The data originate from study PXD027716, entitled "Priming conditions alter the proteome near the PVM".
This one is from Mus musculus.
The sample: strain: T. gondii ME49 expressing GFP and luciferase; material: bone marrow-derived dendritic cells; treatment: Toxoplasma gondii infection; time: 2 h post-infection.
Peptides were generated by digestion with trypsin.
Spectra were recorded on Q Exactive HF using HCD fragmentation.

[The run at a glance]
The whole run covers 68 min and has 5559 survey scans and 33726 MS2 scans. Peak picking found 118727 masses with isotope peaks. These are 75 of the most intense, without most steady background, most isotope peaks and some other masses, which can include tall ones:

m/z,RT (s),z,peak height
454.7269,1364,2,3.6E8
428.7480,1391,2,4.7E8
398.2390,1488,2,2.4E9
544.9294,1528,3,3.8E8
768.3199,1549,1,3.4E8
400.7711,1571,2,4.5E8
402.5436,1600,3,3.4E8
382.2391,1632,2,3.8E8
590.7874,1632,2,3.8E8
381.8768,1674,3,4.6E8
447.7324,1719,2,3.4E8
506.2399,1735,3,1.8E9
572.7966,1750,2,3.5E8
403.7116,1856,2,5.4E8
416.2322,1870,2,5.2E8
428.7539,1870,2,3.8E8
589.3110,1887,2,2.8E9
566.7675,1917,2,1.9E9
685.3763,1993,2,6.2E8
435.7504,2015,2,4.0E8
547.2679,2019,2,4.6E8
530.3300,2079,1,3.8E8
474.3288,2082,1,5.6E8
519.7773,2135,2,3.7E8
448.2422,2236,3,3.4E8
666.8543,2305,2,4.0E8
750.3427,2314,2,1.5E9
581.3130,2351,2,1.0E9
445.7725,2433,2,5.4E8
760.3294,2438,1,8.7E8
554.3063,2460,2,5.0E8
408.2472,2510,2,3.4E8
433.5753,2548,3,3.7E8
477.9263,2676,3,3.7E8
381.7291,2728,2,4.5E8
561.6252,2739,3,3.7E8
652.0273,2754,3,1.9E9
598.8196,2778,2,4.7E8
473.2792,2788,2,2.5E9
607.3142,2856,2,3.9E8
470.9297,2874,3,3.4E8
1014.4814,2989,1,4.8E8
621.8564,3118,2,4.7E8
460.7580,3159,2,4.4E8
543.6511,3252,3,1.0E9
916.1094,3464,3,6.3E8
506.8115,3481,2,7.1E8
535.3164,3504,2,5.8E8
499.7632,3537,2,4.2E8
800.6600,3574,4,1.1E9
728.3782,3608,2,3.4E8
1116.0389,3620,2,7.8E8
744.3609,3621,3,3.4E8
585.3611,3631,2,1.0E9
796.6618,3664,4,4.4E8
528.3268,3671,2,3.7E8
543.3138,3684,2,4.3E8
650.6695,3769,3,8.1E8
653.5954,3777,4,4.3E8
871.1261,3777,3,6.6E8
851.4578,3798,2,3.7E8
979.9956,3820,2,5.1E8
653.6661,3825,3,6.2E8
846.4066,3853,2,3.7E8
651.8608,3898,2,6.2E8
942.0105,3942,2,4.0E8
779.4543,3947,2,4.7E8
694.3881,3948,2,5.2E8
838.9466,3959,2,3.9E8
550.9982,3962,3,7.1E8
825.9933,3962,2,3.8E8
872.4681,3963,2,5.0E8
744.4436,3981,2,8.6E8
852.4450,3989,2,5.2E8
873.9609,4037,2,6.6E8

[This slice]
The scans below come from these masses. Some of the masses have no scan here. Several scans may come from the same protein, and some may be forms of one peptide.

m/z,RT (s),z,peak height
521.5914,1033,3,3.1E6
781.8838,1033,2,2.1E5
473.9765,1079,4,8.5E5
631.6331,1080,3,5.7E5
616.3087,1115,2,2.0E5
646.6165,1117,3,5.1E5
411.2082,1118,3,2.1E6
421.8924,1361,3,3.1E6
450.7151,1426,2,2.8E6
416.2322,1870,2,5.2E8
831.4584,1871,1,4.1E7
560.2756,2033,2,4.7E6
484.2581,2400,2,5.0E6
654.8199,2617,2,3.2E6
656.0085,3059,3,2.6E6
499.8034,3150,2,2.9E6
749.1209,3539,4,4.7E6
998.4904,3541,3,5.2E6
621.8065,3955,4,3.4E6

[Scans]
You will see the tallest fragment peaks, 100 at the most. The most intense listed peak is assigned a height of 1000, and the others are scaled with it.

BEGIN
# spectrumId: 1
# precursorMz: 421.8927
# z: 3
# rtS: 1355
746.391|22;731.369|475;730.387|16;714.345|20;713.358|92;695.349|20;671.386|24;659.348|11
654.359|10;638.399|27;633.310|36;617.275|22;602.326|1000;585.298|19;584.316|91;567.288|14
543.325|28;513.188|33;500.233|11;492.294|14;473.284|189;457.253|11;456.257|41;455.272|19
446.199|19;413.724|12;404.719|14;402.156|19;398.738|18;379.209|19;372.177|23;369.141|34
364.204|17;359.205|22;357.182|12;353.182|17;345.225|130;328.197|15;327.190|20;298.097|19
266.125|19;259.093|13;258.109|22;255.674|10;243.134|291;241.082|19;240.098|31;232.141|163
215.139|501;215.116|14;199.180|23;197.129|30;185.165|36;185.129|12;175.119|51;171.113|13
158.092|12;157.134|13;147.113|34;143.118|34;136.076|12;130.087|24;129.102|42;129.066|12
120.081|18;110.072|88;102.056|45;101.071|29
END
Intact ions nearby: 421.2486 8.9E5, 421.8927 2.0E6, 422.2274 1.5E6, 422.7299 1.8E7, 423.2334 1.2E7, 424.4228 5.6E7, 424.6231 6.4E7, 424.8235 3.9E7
Fragment assignments:
mz,ion
110.072,immonium H
129.102,y_1-H2O
147.113,y_1
513.188,b_4
101.071,immonium Q
638.399,y_6
130.087,y_1-NH3
298.097,b_2
446.199,b_8++
255.674,y_4++
Best match: HC[Carbamidomethyl]SQLGAHLLK
Conf.: probable, 90%

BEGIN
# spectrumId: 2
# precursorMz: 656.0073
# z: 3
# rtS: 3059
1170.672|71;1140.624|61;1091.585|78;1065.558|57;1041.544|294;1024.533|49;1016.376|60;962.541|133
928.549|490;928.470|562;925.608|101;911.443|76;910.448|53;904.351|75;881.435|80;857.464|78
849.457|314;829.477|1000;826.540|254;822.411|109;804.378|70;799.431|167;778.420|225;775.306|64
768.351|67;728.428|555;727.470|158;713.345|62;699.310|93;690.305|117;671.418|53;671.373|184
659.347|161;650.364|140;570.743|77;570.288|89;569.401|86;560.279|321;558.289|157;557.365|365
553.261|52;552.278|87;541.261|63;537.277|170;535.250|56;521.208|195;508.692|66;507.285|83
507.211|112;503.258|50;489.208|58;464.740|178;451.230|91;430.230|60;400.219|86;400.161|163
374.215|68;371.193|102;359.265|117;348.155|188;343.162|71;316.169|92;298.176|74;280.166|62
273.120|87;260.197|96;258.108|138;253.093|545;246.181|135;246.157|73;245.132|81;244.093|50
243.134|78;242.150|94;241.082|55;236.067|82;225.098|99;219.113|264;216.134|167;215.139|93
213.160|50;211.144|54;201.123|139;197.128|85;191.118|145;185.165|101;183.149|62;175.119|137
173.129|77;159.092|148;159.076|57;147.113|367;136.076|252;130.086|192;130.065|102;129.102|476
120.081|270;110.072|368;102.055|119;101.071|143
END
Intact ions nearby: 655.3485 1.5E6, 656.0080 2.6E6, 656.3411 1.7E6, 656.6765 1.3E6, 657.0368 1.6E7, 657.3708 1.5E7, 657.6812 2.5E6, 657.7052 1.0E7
Fragment assignments:
mz,ion
253.093,b_2
129.102,y_1-H2O
110.072,immonium H
147.113,y_1
120.081,immonium F
826.540,y_8
521.208,b_8++
130.086,y_1-NH3
400.161,b_3
727.470,y_7
246.181,y_2
102.055,immonium E
690.305,b_12-H2O++
359.265,y_3
925.608,y_9
225.098,a_2
699.310,b_12++
569.401,y_5
857.464,y_15++
570.743,b_9++
904.351,b_7
804.378,b_14++
775.306,b_6
910.448,b_16++
Best match: DHFLM[Oxidation]DEHVVGTPLLVK
Conf.: confident, 99%

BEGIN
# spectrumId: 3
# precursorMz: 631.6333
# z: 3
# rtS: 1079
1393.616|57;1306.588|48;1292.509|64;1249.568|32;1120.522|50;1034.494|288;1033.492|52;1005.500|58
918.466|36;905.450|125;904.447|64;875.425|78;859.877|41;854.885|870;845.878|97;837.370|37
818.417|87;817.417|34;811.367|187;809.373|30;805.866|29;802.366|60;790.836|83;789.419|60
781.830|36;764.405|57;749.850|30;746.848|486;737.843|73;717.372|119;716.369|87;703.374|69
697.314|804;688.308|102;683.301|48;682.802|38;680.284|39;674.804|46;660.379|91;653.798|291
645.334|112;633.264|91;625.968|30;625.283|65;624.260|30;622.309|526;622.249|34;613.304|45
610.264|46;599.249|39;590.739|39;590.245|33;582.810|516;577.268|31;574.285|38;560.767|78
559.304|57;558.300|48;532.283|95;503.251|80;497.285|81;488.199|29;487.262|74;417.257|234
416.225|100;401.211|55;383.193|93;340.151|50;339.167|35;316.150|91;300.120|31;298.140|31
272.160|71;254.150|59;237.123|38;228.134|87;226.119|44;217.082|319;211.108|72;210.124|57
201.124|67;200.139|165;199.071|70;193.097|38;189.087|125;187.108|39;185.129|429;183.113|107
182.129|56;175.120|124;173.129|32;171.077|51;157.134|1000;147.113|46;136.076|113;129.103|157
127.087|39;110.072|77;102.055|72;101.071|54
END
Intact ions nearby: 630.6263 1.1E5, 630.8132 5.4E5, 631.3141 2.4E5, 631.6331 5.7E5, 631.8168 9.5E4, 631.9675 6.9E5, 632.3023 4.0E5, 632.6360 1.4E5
Fragment assignments:
mz,ion
157.134,a_2
854.885,y_15++
697.314,y_12++
746.848,y_13++
185.129,b_2
217.082,internal SE
653.798,y_11++
417.257,y_3
811.367,y_14++
129.103,y_1-H2O
189.087,internal SE-CO
183.113,internal LS-H2O
688.308,y_12-H2O++
845.878,y_15-H2O++
532.283,y_4
383.193,b_4-H2O
660.379,y_5
316.150,internal SEV
503.251,y_8++
560.767,y_9++
737.843,y_13-H2O++
102.055,immonium E
272.160,b_3
199.071,internal SE-H2O
201.124,internal LS
625.283,y_10++
802.366,y_14-H2O++
789.419,y_6
254.150,b_3-H2O
1005.500,y_8
1393.616,y_12
1120.522,y_9
1306.588,y_11
147.113,y_1
187.108,internal VS
918.466,y_7
173.129,internal LS-CO
1249.568,y_10
298.140,internal SEV-H2O
Best match: ALSEVSGEDSEEKDNRK
Conf.: confident, 99%
Probable second peptide in the scan: QVESTASAAGPSR, 2+, precursor 630.81. Ions: y_1 175.120, b_2 228.134, y_4 416.225, y_5 487.262, y_6 558.300, y_7 645.334, y_8 716.369, y_9 817.417, y_10 904.447, y_11 1033.492

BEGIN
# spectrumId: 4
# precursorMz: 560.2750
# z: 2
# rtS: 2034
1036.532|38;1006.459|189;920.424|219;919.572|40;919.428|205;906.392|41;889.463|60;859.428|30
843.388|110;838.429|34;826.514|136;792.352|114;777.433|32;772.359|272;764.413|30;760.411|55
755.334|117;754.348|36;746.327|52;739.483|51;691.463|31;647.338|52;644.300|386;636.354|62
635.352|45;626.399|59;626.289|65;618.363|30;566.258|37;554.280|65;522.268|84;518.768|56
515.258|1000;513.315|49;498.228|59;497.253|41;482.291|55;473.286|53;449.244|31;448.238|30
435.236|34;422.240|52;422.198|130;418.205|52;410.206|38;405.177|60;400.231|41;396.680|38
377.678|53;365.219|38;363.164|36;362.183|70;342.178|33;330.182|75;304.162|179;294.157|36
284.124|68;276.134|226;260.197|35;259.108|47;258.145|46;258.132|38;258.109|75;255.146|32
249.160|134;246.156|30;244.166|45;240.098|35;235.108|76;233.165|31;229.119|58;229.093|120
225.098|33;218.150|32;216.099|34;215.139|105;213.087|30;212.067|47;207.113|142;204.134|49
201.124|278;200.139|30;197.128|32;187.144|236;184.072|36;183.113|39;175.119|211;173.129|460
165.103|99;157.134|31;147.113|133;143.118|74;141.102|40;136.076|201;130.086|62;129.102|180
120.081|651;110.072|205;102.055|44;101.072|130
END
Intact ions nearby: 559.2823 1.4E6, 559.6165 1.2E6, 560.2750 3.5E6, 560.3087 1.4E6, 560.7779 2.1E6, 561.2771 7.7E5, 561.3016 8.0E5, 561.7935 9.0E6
Fragment assignments:
mz,ion
515.258,y_5
120.081,immonium F
173.129,a_2
644.300,y_6
201.124,b_2
772.359,y_7
276.134,internal FQ
920.424,y_8 13C
175.119,y_1
919.428,y_8
1006.459,y_9
304.162,y_2
207.113,internal SF-CO
101.072,immonium Q
755.334,y_7-NH3
235.108,internal SF
330.182,b_3-H2O
258.109,internal QE
284.124,internal EPG
626.289,y_6-H2O
405.177,internal FQE
498.228,y_5-NH3
377.678,y_7-H2O++
418.205,y_4
102.055,immonium E
183.113,b_2-H2O
258.132,y_5++
363.164,internal SFQ
754.348,y_7-H2O
240.098,internal QE-H2O
Best match: LSFQEPGGER
Conf.: confident, 98%

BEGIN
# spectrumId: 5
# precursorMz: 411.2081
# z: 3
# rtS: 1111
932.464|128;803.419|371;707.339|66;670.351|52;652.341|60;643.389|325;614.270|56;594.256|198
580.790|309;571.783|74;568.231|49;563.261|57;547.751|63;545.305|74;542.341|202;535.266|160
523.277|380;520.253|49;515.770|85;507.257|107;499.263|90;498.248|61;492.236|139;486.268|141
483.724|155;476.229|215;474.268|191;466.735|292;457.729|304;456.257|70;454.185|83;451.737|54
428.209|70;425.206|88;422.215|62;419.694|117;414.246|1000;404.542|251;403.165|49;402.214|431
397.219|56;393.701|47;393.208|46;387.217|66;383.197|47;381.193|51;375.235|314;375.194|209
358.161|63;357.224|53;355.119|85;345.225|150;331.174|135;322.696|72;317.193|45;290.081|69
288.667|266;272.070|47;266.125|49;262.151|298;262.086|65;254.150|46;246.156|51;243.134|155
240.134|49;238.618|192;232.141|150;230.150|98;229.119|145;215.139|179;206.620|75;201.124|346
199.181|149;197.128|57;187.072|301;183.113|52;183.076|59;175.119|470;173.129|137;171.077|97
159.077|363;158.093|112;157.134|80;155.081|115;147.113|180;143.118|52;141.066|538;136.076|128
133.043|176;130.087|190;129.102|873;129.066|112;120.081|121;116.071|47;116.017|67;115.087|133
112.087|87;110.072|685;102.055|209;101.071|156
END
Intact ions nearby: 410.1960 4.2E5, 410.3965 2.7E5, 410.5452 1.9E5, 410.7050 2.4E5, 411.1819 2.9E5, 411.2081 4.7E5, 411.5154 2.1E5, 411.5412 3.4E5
Fragment assignments:
mz,ion
414.246,y_4
175.119,y_1
402.214,y_7++
523.277,y_9++
803.419,y_7
159.077,a_2
643.389,y_6
580.790,y_10++
457.729,y_8-H2O++
187.072,b_2
466.735,y_8++
102.055,immonium E
542.341,y_5
133.043,immonium C(cam)
932.464,y_8
158.093,y_1-NH3
112.087,immonium R-NH3
571.783,y_10-H2O++
358.161,internal DLE
397.219,y_4-NH3
246.156,y_2
240.134,internal PAA
403.165,internal LEC[Carbamidomethyl]
520.253,b_10-H2O++
393.701,y_7-NH3++
393.208,y_7-H2O++
317.193,y_3
Best match: ADLEC[Carbamidomethyl]TKPAAR
Conf.: confident, 99%
Probable second peptide in the scan: SLREPSSPM[Oxidation]GR, 3+, precursor 411.54. Ions: b_2 201.124, y_2 232.141, b_3 357.224, y_4 476.229, b_4 486.268, y_5 563.261, b_6 670.351

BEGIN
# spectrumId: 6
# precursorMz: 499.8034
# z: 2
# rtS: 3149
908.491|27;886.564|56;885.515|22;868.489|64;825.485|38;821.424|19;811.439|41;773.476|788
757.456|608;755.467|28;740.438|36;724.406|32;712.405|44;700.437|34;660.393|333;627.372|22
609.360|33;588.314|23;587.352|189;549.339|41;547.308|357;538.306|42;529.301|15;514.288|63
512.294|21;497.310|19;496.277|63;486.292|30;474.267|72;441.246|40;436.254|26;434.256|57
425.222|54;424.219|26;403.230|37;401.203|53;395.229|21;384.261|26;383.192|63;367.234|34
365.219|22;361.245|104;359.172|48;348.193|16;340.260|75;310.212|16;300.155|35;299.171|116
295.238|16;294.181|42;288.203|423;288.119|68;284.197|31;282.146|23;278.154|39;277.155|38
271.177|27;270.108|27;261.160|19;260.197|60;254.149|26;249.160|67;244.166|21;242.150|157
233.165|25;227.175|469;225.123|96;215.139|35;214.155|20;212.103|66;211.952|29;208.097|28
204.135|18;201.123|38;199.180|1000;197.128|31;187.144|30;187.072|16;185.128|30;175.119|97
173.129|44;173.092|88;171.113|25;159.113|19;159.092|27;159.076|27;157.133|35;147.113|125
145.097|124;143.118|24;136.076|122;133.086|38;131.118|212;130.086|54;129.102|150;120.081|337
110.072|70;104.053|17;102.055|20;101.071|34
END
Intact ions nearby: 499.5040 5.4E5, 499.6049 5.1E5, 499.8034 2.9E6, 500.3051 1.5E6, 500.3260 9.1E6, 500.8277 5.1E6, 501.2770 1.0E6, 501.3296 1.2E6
Fragment assignments:
mz,ion
757.456,y_7
288.203,y_2
587.352,y_5
242.150,b_2
299.171,b_3
175.119,y_1
225.123,b_2-NH3
474.267,y_4
868.489,y_8-NH3
434.256,y_8-H2O++
294.181,y_5++
403.230,y_3
300.155,internal LAD
700.437,y_6
101.071,immonium Q
284.197,internal GIL
271.177,a_3
282.146,b_3-NH3
885.515,y_8
395.229,b_4-NH3
214.155,a_2
Best match: LQGILADLR
Conf.: confident, 99%
Probable second peptide in the scan: TALYLAAFK, 2+, precursor 499.29. Ions: y_1 147.113, b_2 173.092, y_3 365.219, y_4 436.254, y_5 549.339, y_6 712.405, y_7 825.485

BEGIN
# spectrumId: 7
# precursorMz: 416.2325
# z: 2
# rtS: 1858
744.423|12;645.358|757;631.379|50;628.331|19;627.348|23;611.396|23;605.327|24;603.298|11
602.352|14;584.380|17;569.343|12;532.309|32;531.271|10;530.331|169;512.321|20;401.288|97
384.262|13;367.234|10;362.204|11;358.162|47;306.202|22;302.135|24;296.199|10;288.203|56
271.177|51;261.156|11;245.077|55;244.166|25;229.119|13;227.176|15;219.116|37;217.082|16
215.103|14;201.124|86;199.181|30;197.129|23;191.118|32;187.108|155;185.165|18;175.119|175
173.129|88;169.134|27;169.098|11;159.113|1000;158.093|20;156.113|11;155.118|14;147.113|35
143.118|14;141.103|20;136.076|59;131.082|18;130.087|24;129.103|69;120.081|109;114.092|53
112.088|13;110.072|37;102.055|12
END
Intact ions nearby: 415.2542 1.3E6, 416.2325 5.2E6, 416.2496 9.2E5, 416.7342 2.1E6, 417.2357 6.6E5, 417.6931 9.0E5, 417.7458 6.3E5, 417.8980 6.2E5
Fragment assignments:
mz,ion
159.113,a_2
645.358,y_5
175.119,y_1
530.331,y_4
187.108,b_2
401.288,y_3
288.203,y_2
245.077,internal DE
271.177,y_2-NH3
358.162,internal DEI
199.181,internal II-CO
302.135,b_3
627.348,y_5-H2O
158.093,y_1-NH3
512.321,y_4-H2O
628.331,y_5-NH3
217.082,internal DE-CO
227.176,internal II
215.103,internal VD
112.088,immonium R-NH3
384.262,y_3-NH3
102.055,immonium E
744.423,y_6
169.098,b_2-H2O
Best match: SVDEIIR
Conf.: probable, 90%

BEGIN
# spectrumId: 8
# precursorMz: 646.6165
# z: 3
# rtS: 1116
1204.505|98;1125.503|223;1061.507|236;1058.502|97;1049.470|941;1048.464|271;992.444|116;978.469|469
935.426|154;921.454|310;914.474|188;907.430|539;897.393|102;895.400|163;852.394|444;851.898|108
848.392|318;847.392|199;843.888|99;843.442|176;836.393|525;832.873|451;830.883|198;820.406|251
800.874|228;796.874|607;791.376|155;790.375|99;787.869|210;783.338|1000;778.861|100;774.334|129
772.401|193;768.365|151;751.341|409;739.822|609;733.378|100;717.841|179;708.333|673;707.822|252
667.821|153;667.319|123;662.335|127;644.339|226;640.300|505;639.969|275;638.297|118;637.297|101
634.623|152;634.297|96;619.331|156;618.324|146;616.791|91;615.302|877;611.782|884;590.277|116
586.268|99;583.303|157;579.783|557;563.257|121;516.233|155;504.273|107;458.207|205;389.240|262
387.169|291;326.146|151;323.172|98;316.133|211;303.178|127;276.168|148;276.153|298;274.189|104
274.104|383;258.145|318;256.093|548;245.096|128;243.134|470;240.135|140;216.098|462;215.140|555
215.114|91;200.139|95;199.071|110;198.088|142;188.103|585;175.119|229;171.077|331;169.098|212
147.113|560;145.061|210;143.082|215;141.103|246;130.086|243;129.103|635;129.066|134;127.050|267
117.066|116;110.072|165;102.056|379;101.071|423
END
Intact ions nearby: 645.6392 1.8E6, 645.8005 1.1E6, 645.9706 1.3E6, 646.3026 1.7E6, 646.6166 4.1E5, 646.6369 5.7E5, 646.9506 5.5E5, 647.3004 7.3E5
Fragment assignments:
mz,ion
783.338,y_15++
129.103,y_1-H2O
739.822,y_14++
147.113,y_1
256.093,b_3-H2O
832.873,y_16++
751.341,y_15-CH4SO++
274.104,b_3
102.056,immonium E
127.050,b_2-H2O
707.822,y_14-CH4SO++
130.086,y_1-NH3
800.874,y_16-CH4SO++
145.061,b_2
516.233,y_5-NH3
774.334,y_15-H2O++
590.277,y_6
117.066,a_2
897.393,y_17++
Best match: GSEVSPRPGSC[Carbamidomethyl]SM[Oxidation]GPSSDK
Conf.: probable, 90%
Probable second peptide in the scan: APM[Oxidation]AAQGM[Oxidation]VETR, 2+, precursor 647.30. Ions: b_2 169.098, y_1 175.119, y_2 276.168, b_3 316.133, b_4 387.169, b_5 458.207, b_6 586.268, y_6 708.333, y_7 836.393, y_8 907.430, y_9 978.469, y_10 1125.503

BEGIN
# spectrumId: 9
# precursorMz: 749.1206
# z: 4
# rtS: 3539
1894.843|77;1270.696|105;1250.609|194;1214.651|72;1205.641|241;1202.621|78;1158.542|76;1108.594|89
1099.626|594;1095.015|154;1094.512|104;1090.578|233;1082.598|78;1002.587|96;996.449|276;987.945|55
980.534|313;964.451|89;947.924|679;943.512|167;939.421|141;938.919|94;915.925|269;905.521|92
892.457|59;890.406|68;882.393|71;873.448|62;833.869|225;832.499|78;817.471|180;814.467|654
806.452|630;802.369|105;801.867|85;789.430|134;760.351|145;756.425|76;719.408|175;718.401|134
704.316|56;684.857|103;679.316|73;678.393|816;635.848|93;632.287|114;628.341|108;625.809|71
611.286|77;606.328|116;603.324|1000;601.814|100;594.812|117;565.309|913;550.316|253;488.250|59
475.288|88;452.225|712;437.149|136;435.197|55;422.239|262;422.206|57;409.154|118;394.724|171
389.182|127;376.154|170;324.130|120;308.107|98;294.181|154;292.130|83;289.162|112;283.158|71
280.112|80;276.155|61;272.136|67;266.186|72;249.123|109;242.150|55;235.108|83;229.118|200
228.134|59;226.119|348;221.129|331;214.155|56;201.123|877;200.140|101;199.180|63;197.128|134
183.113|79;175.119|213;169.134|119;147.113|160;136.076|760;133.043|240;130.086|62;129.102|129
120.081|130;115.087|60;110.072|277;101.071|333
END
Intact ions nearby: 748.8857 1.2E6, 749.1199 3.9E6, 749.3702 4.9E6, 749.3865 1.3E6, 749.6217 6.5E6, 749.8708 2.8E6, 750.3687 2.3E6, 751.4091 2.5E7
Fragment assignments:
mz,ion
565.309,y_4
201.123,a_2
678.393,y_5
136.076,immonium Y
452.225,y_3
947.924,b_16++
806.452,y_6
1099.626,y_9
101.071,immonium Q
110.072,immonium H
996.449,b_17++
422.239,internal PPVQ
550.316,y_9++
175.119,y_1
229.118,b_2
376.154,b_3
1095.015,b_19++ 13C
294.181,internal PPV
939.421,b_16-H2O++ 13C
197.128,internal PV
789.430,y_6-NH3
324.130,internal HAD
169.134,internal PV-CO
632.287,b_16+++
289.162,y_2
1094.512,b_19++
200.140,internal NI-CO
938.919,b_16-H2O++
905.521,y_7
1082.598,y_9-NH3
1894.843,b_16
1158.542,b_20++
1214.651,y_10
283.158,y_4++
890.406,b_15++
272.136,y_2-NH3
873.448,y_22+++
228.134,internal NI
214.155,internal LQ-CO
987.945,b_17-NH3++
435.197,y_3-NH3
242.150,internal LQ
Best match: DLM[Oxidation]LM[Oxidation]SHLQDNIQHADPPVQILYNR
Conf.: confident, 99%
Probable second peptide in the scan: TFC[Carbamidomethyl]FEPLESQIK, 2+, precursor 749.87. Ions: y_1 147.113, b_2 249.123, b_3 409.154, y_4 475.288, y_7 814.467, y_8 943.512, y_9 1090.578, y_10 1250.609

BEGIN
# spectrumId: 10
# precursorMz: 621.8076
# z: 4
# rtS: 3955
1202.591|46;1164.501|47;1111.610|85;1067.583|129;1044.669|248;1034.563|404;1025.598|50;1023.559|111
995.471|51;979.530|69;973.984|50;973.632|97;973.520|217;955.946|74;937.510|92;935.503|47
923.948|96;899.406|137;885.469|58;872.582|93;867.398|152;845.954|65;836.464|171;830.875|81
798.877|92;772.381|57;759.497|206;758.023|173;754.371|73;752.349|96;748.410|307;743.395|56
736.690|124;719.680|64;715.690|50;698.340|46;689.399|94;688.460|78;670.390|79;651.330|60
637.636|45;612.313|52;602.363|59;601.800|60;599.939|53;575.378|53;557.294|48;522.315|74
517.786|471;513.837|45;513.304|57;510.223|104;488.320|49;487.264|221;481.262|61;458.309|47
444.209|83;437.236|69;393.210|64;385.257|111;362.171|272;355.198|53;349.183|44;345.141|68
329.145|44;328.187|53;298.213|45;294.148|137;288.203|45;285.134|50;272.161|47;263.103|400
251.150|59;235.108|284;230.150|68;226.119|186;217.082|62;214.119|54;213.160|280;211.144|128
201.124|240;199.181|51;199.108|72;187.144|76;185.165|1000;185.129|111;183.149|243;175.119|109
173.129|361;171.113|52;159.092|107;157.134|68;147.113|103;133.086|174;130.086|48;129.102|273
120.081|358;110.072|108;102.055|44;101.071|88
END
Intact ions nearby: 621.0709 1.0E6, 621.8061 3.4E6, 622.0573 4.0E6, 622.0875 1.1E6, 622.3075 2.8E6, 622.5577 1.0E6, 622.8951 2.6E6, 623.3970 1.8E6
Fragment assignments:
mz,ion
185.165,a_2
120.081,immonium F
213.160,b_2
129.102,y_1-H2O
362.171,internal VDF
758.023,y_18+++
294.148,y_2
899.406,y_14++
110.072,immonium H
510.223,y_4
147.113,y_1
752.349,y_6
923.948,y_15-CH4SO++
798.877,y_13-CH4SO++
830.875,y_13++
955.946,y_15++
230.150,y_2-CH4SO
719.680,y_17+++
328.187,b_3
599.939,y_14+++
995.471,y_8
130.086,y_1-NH3
637.636,y_15+++
102.055,immonium E
Best match: LVDFVIHFM[Oxidation]EEIDKEISEM[Oxidation]K
Conf.: confident, 99%

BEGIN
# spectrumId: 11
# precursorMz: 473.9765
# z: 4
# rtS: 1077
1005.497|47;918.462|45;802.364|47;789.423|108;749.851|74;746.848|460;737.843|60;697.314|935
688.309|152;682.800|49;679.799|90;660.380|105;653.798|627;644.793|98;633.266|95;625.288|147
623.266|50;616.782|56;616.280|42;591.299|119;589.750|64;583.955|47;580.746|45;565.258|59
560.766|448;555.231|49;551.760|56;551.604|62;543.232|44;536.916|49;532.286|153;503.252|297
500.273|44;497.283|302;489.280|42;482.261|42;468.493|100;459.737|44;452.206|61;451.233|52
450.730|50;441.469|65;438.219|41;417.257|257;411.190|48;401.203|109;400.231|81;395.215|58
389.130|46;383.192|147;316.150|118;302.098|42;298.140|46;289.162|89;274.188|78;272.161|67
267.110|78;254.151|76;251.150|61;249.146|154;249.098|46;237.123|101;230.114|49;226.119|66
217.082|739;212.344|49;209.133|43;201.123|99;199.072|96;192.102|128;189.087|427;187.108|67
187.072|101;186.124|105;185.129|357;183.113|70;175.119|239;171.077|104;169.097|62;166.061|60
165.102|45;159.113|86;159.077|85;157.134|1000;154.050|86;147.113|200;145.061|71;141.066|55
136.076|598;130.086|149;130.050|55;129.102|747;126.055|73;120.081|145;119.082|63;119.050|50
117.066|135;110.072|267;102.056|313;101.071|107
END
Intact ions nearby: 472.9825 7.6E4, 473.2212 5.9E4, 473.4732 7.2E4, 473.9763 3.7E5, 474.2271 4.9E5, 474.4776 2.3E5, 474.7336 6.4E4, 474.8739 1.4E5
Same neutral mass as scan 3, in a different charge state and at about the same time. The peaks in common include scan 3's y_7, y_8, y_8++, y_9++, y_10++, y_11++, y_12++ and y_13++.
Fragment assignments:
mz,ion
157.134,a_2
697.314,y_12++
129.102,y_1-H2O
217.082,internal SE
653.798,y_11++
746.848,y_13++
560.766,y_9++
189.087,internal SE-CO
185.129,b_2
102.056,immonium E
503.252,y_8++
417.257,y_3
147.113,y_1
532.286,y_4
688.309,y_12-H2O++
130.086,y_1-NH3
383.192,b_4-H2O
625.288,y_10++
117.066,internal SG-CO
316.150,internal SEV
401.203,b_4
789.423,y_6
660.380,y_5
187.072,internal GE
201.123,internal LS
644.793,y_11-H2O++
199.072,internal SE-H2O
159.113,internal VS-CO
159.077,internal GE-CO
400.231,y_3-NH3
254.151,b_3-H2O
145.061,internal SG
183.113,internal LS-H2O
187.108,internal VS
272.161,b_3
169.097,internal VS-H2O
737.843,y_13-H2O++
395.215,y_6++
551.760,y_9-H2O++
616.782,y_10-H2O++ 13C
451.233,y_7-H2O++ 13C
450.730,y_7-H2O++
1005.497,y_8
802.364,y_14-H2O++
389.130,internal SGED
298.140,internal SEV-H2O
918.462,y_7
459.737,y_7++
500.273,b_5
209.133,y_3++
616.280,y_10-H2O++
302.098,internal GED
482.261,b_5-H2O
Best match: ALSEVSGEDSEEKDNRK
Conf.: confident, 99%

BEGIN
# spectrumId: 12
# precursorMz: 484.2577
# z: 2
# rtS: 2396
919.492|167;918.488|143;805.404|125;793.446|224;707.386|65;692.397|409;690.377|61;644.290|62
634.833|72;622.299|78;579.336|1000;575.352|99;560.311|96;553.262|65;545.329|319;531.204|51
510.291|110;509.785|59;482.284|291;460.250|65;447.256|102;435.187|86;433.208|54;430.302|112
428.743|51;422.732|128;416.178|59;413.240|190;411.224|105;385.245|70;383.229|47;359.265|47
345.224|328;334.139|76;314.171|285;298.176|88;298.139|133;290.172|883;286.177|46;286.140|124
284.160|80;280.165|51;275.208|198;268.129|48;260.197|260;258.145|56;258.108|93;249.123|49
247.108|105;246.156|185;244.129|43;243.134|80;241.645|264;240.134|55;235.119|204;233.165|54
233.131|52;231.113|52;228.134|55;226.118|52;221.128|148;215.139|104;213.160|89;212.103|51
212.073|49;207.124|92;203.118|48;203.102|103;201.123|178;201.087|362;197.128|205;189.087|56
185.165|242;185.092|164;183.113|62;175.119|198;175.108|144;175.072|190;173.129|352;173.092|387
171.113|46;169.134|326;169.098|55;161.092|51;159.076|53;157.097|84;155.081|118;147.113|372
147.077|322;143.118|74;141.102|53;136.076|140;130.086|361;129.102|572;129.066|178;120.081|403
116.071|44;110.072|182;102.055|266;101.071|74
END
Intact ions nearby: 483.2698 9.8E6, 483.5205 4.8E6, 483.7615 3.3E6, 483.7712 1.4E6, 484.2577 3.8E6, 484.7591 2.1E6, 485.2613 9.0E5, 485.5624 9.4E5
Fragment assignments:
mz,ion
129.102,y_1-H2O
692.397,y_6
120.081,immonium F
147.113,y_1
130.086,y_1-NH3
147.077,a_2
545.329,y_5
260.197,y_2
793.446,y_7
175.072,b_2
430.302,y_4
258.108,b_3-H2O
359.265,y_3
Best match: SSTFDAVLK
Conf.: confident, 99%
Probable second peptide in the scan: AEIVPVTTTVLDDKGDKK, 4+, precursor 483.02. Ions: b_2 201.087, y_2 275.208, b_3 314.171, b_4 413.240, y_4 447.256, b_5 510.291, y_5 575.352, y_6 690.377, y_7 805.404, y_8 918.488

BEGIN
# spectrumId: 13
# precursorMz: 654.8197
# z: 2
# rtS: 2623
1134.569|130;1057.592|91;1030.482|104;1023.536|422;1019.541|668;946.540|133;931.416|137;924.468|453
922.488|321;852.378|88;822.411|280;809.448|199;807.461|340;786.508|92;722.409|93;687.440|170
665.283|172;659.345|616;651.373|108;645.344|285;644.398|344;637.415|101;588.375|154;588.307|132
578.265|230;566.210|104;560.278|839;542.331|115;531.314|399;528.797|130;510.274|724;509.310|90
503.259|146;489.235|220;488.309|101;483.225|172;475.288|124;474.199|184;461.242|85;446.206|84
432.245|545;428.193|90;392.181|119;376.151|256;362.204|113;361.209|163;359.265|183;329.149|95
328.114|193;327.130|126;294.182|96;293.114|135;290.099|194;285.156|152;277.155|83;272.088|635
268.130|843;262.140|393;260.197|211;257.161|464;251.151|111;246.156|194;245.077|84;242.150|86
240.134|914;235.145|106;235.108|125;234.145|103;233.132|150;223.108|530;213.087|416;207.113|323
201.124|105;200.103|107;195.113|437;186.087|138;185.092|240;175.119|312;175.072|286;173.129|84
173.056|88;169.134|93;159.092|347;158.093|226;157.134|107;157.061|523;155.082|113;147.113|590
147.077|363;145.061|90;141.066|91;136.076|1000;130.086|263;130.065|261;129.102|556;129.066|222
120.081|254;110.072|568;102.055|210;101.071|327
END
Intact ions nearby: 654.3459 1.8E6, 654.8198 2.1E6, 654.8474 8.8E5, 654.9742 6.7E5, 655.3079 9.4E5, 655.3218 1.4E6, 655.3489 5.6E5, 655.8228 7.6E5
Fragment assignments:
mz,ion
136.076,immonium Y
510.274,y_9++
1019.541,y_9
272.088,b_3-H2O
147.113,y_1
129.102,y_1-H2O
432.245,y_4
157.061,b_2-H2O
531.314,y_5
262.140,y_2
147.077,a_2
644.398,y_6
807.461,y_7
922.488,y_8
175.072,b_2
130.086,y_1-NH3
376.151,internal PDY
489.235,internal PDYL
290.099,b_3
328.114,internal DPD
361.209,y_3
588.307,internal PDYLV
1134.569,y_10
392.181,internal DYL
Best match: SSDPDYLVAVDK
Conf.: confident, 99%

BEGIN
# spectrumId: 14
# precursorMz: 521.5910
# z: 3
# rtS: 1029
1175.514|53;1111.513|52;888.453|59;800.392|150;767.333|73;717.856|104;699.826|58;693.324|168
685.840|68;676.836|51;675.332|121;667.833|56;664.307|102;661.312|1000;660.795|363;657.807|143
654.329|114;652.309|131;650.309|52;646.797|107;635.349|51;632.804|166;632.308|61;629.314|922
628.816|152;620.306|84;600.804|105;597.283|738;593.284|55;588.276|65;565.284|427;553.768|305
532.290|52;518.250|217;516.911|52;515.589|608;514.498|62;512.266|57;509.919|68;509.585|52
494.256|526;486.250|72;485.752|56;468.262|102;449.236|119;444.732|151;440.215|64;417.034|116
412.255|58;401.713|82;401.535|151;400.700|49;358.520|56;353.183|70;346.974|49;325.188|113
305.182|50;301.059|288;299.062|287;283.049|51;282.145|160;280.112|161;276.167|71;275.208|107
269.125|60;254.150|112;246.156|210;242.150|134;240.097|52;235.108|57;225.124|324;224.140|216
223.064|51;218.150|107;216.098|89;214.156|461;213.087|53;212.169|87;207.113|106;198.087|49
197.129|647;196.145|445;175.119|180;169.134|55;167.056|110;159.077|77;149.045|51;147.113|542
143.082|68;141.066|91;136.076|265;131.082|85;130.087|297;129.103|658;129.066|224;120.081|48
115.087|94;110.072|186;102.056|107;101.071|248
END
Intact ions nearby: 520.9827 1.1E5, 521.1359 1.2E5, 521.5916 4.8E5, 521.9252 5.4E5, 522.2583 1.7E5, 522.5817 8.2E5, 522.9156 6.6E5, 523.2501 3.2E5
Fragment assignments:
mz,ion
661.312,y_14++
629.314,y_14-CH4SO++
597.283,y_12++
129.103,y_1-H2O
515.589,precursor-H2O+++
147.113,y_1
214.156,a_2
565.284,y_12-CH4SO++
225.124,y_5++
553.768,y_11++
130.087,y_1-NH3
101.071,a_1
518.250,y_10++
224.140,b_2-H2O
632.804,y_13++
282.145,b_3-NH3
444.732,y_9++
242.150,b_2
652.309,y_14-H2O++
675.332,y_7
449.236,y_5
102.056,immonium E
218.150,y_2
600.804,y_13-CH4SO++
717.856,y_15++
664.307,b_14-H2O++
216.098,internal GAS
486.250,y_10-CH4SO++
353.183,b_4-NH3
588.276,y_12-H2O++
440.215,b_5-NH3
699.826,b_15-H2O++
305.182,y_3
198.087,internal GAS-H2O
Best match: QLGASAM[Oxidation]GRPEGSSAK
Conf.: confident, 99%

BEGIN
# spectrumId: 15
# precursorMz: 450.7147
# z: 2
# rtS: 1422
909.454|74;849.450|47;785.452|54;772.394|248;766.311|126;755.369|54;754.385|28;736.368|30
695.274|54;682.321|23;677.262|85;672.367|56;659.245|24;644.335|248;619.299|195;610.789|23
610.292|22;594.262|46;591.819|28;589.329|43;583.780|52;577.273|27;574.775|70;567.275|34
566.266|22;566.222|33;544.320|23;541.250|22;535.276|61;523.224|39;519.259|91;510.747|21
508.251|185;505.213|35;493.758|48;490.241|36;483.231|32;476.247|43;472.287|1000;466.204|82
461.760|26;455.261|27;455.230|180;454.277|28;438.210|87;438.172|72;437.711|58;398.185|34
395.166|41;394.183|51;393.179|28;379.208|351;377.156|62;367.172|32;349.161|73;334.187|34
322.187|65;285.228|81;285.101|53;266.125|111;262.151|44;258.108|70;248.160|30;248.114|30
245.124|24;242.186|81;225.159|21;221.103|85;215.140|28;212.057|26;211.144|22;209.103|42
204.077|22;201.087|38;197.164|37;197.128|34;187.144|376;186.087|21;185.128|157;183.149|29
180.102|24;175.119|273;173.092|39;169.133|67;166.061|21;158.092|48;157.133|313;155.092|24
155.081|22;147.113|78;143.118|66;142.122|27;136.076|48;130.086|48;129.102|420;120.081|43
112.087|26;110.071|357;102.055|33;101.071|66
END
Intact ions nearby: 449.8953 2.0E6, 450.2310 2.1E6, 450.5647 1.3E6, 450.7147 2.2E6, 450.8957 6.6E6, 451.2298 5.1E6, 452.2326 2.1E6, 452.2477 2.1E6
Fragment assignments:
mz,ion
379.208,y_3
175.119,y_1
508.251,y_4
242.186,b_2
322.187,y_2
158.092,y_1-NH3
120.081,immonium F
490.241,y_4-H2O
102.055,immonium E
393.179,b_3
112.087,immonium R-NH3
659.245,y_5
225.159,b_2-NH3
Best match: KIC[Trioxidation]EGFR
Conf.: possible, 40%
Close rivals: anything else - possible, 60%

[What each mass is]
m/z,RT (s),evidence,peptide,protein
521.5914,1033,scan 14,QLGASAM[Oxidation]GRPEGSSAK,Ttc39b
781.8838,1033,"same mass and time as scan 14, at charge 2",QLGASAM[Oxidation]GRPEGSSAK,Ttc39b
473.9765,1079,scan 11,ALSEVSGEDSEEKDNRK,Lrrc8c
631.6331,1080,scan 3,ALSEVSGEDSEEKDNRK,Lrrc8c
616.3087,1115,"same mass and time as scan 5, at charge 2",ADLEC[Carbamidomethyl]TKPAAR,C3
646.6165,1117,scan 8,GSEVSPRPGSC[Carbamidomethyl]SM[Oxidation]GPSSDK,Sema4a
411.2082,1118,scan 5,ADLEC[Carbamidomethyl]TKPAAR,C3
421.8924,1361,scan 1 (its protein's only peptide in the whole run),HC[Carbamidomethyl]SQLGAHLLK,Clec7a (rests on one peptide)
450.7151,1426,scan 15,KIC[Trioxidation]EGFR (only a guess),"Atp6v0a1, if the peptide is right"
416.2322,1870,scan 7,SVDEIIR,Prdx1
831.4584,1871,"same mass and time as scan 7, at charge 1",SVDEIIR,Prdx1
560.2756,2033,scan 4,LSFQEPGGER,Oasl1 (or a close relative)
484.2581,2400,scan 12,SSTFDAVLK,Rab32
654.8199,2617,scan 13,SSDPDYLVAVDK,Glb1
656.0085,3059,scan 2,DHFLM[Oxidation]DEHVVGTPLLVK,Sema4a
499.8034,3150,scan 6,LQGILADLR,Strn4
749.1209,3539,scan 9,DLM[Oxidation]LM[Oxidation]SHLQDNIQHADPPVQILYNR,Eif3c
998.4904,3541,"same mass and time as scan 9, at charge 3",DLM[Oxidation]LM[Oxidation]SHLQDNIQHADPPVQILYNR,Eif3c
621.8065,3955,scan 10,LVDFVIHFM[Oxidation]EEIDKEISEM[Oxidation]K,Arpc4

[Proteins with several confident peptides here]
- Scans 2 and 8: 2 peptides of Semaphorin-4A (Sema4a, Q62178). These scans cover residues 369-387 and 394-410 of its 760 residues.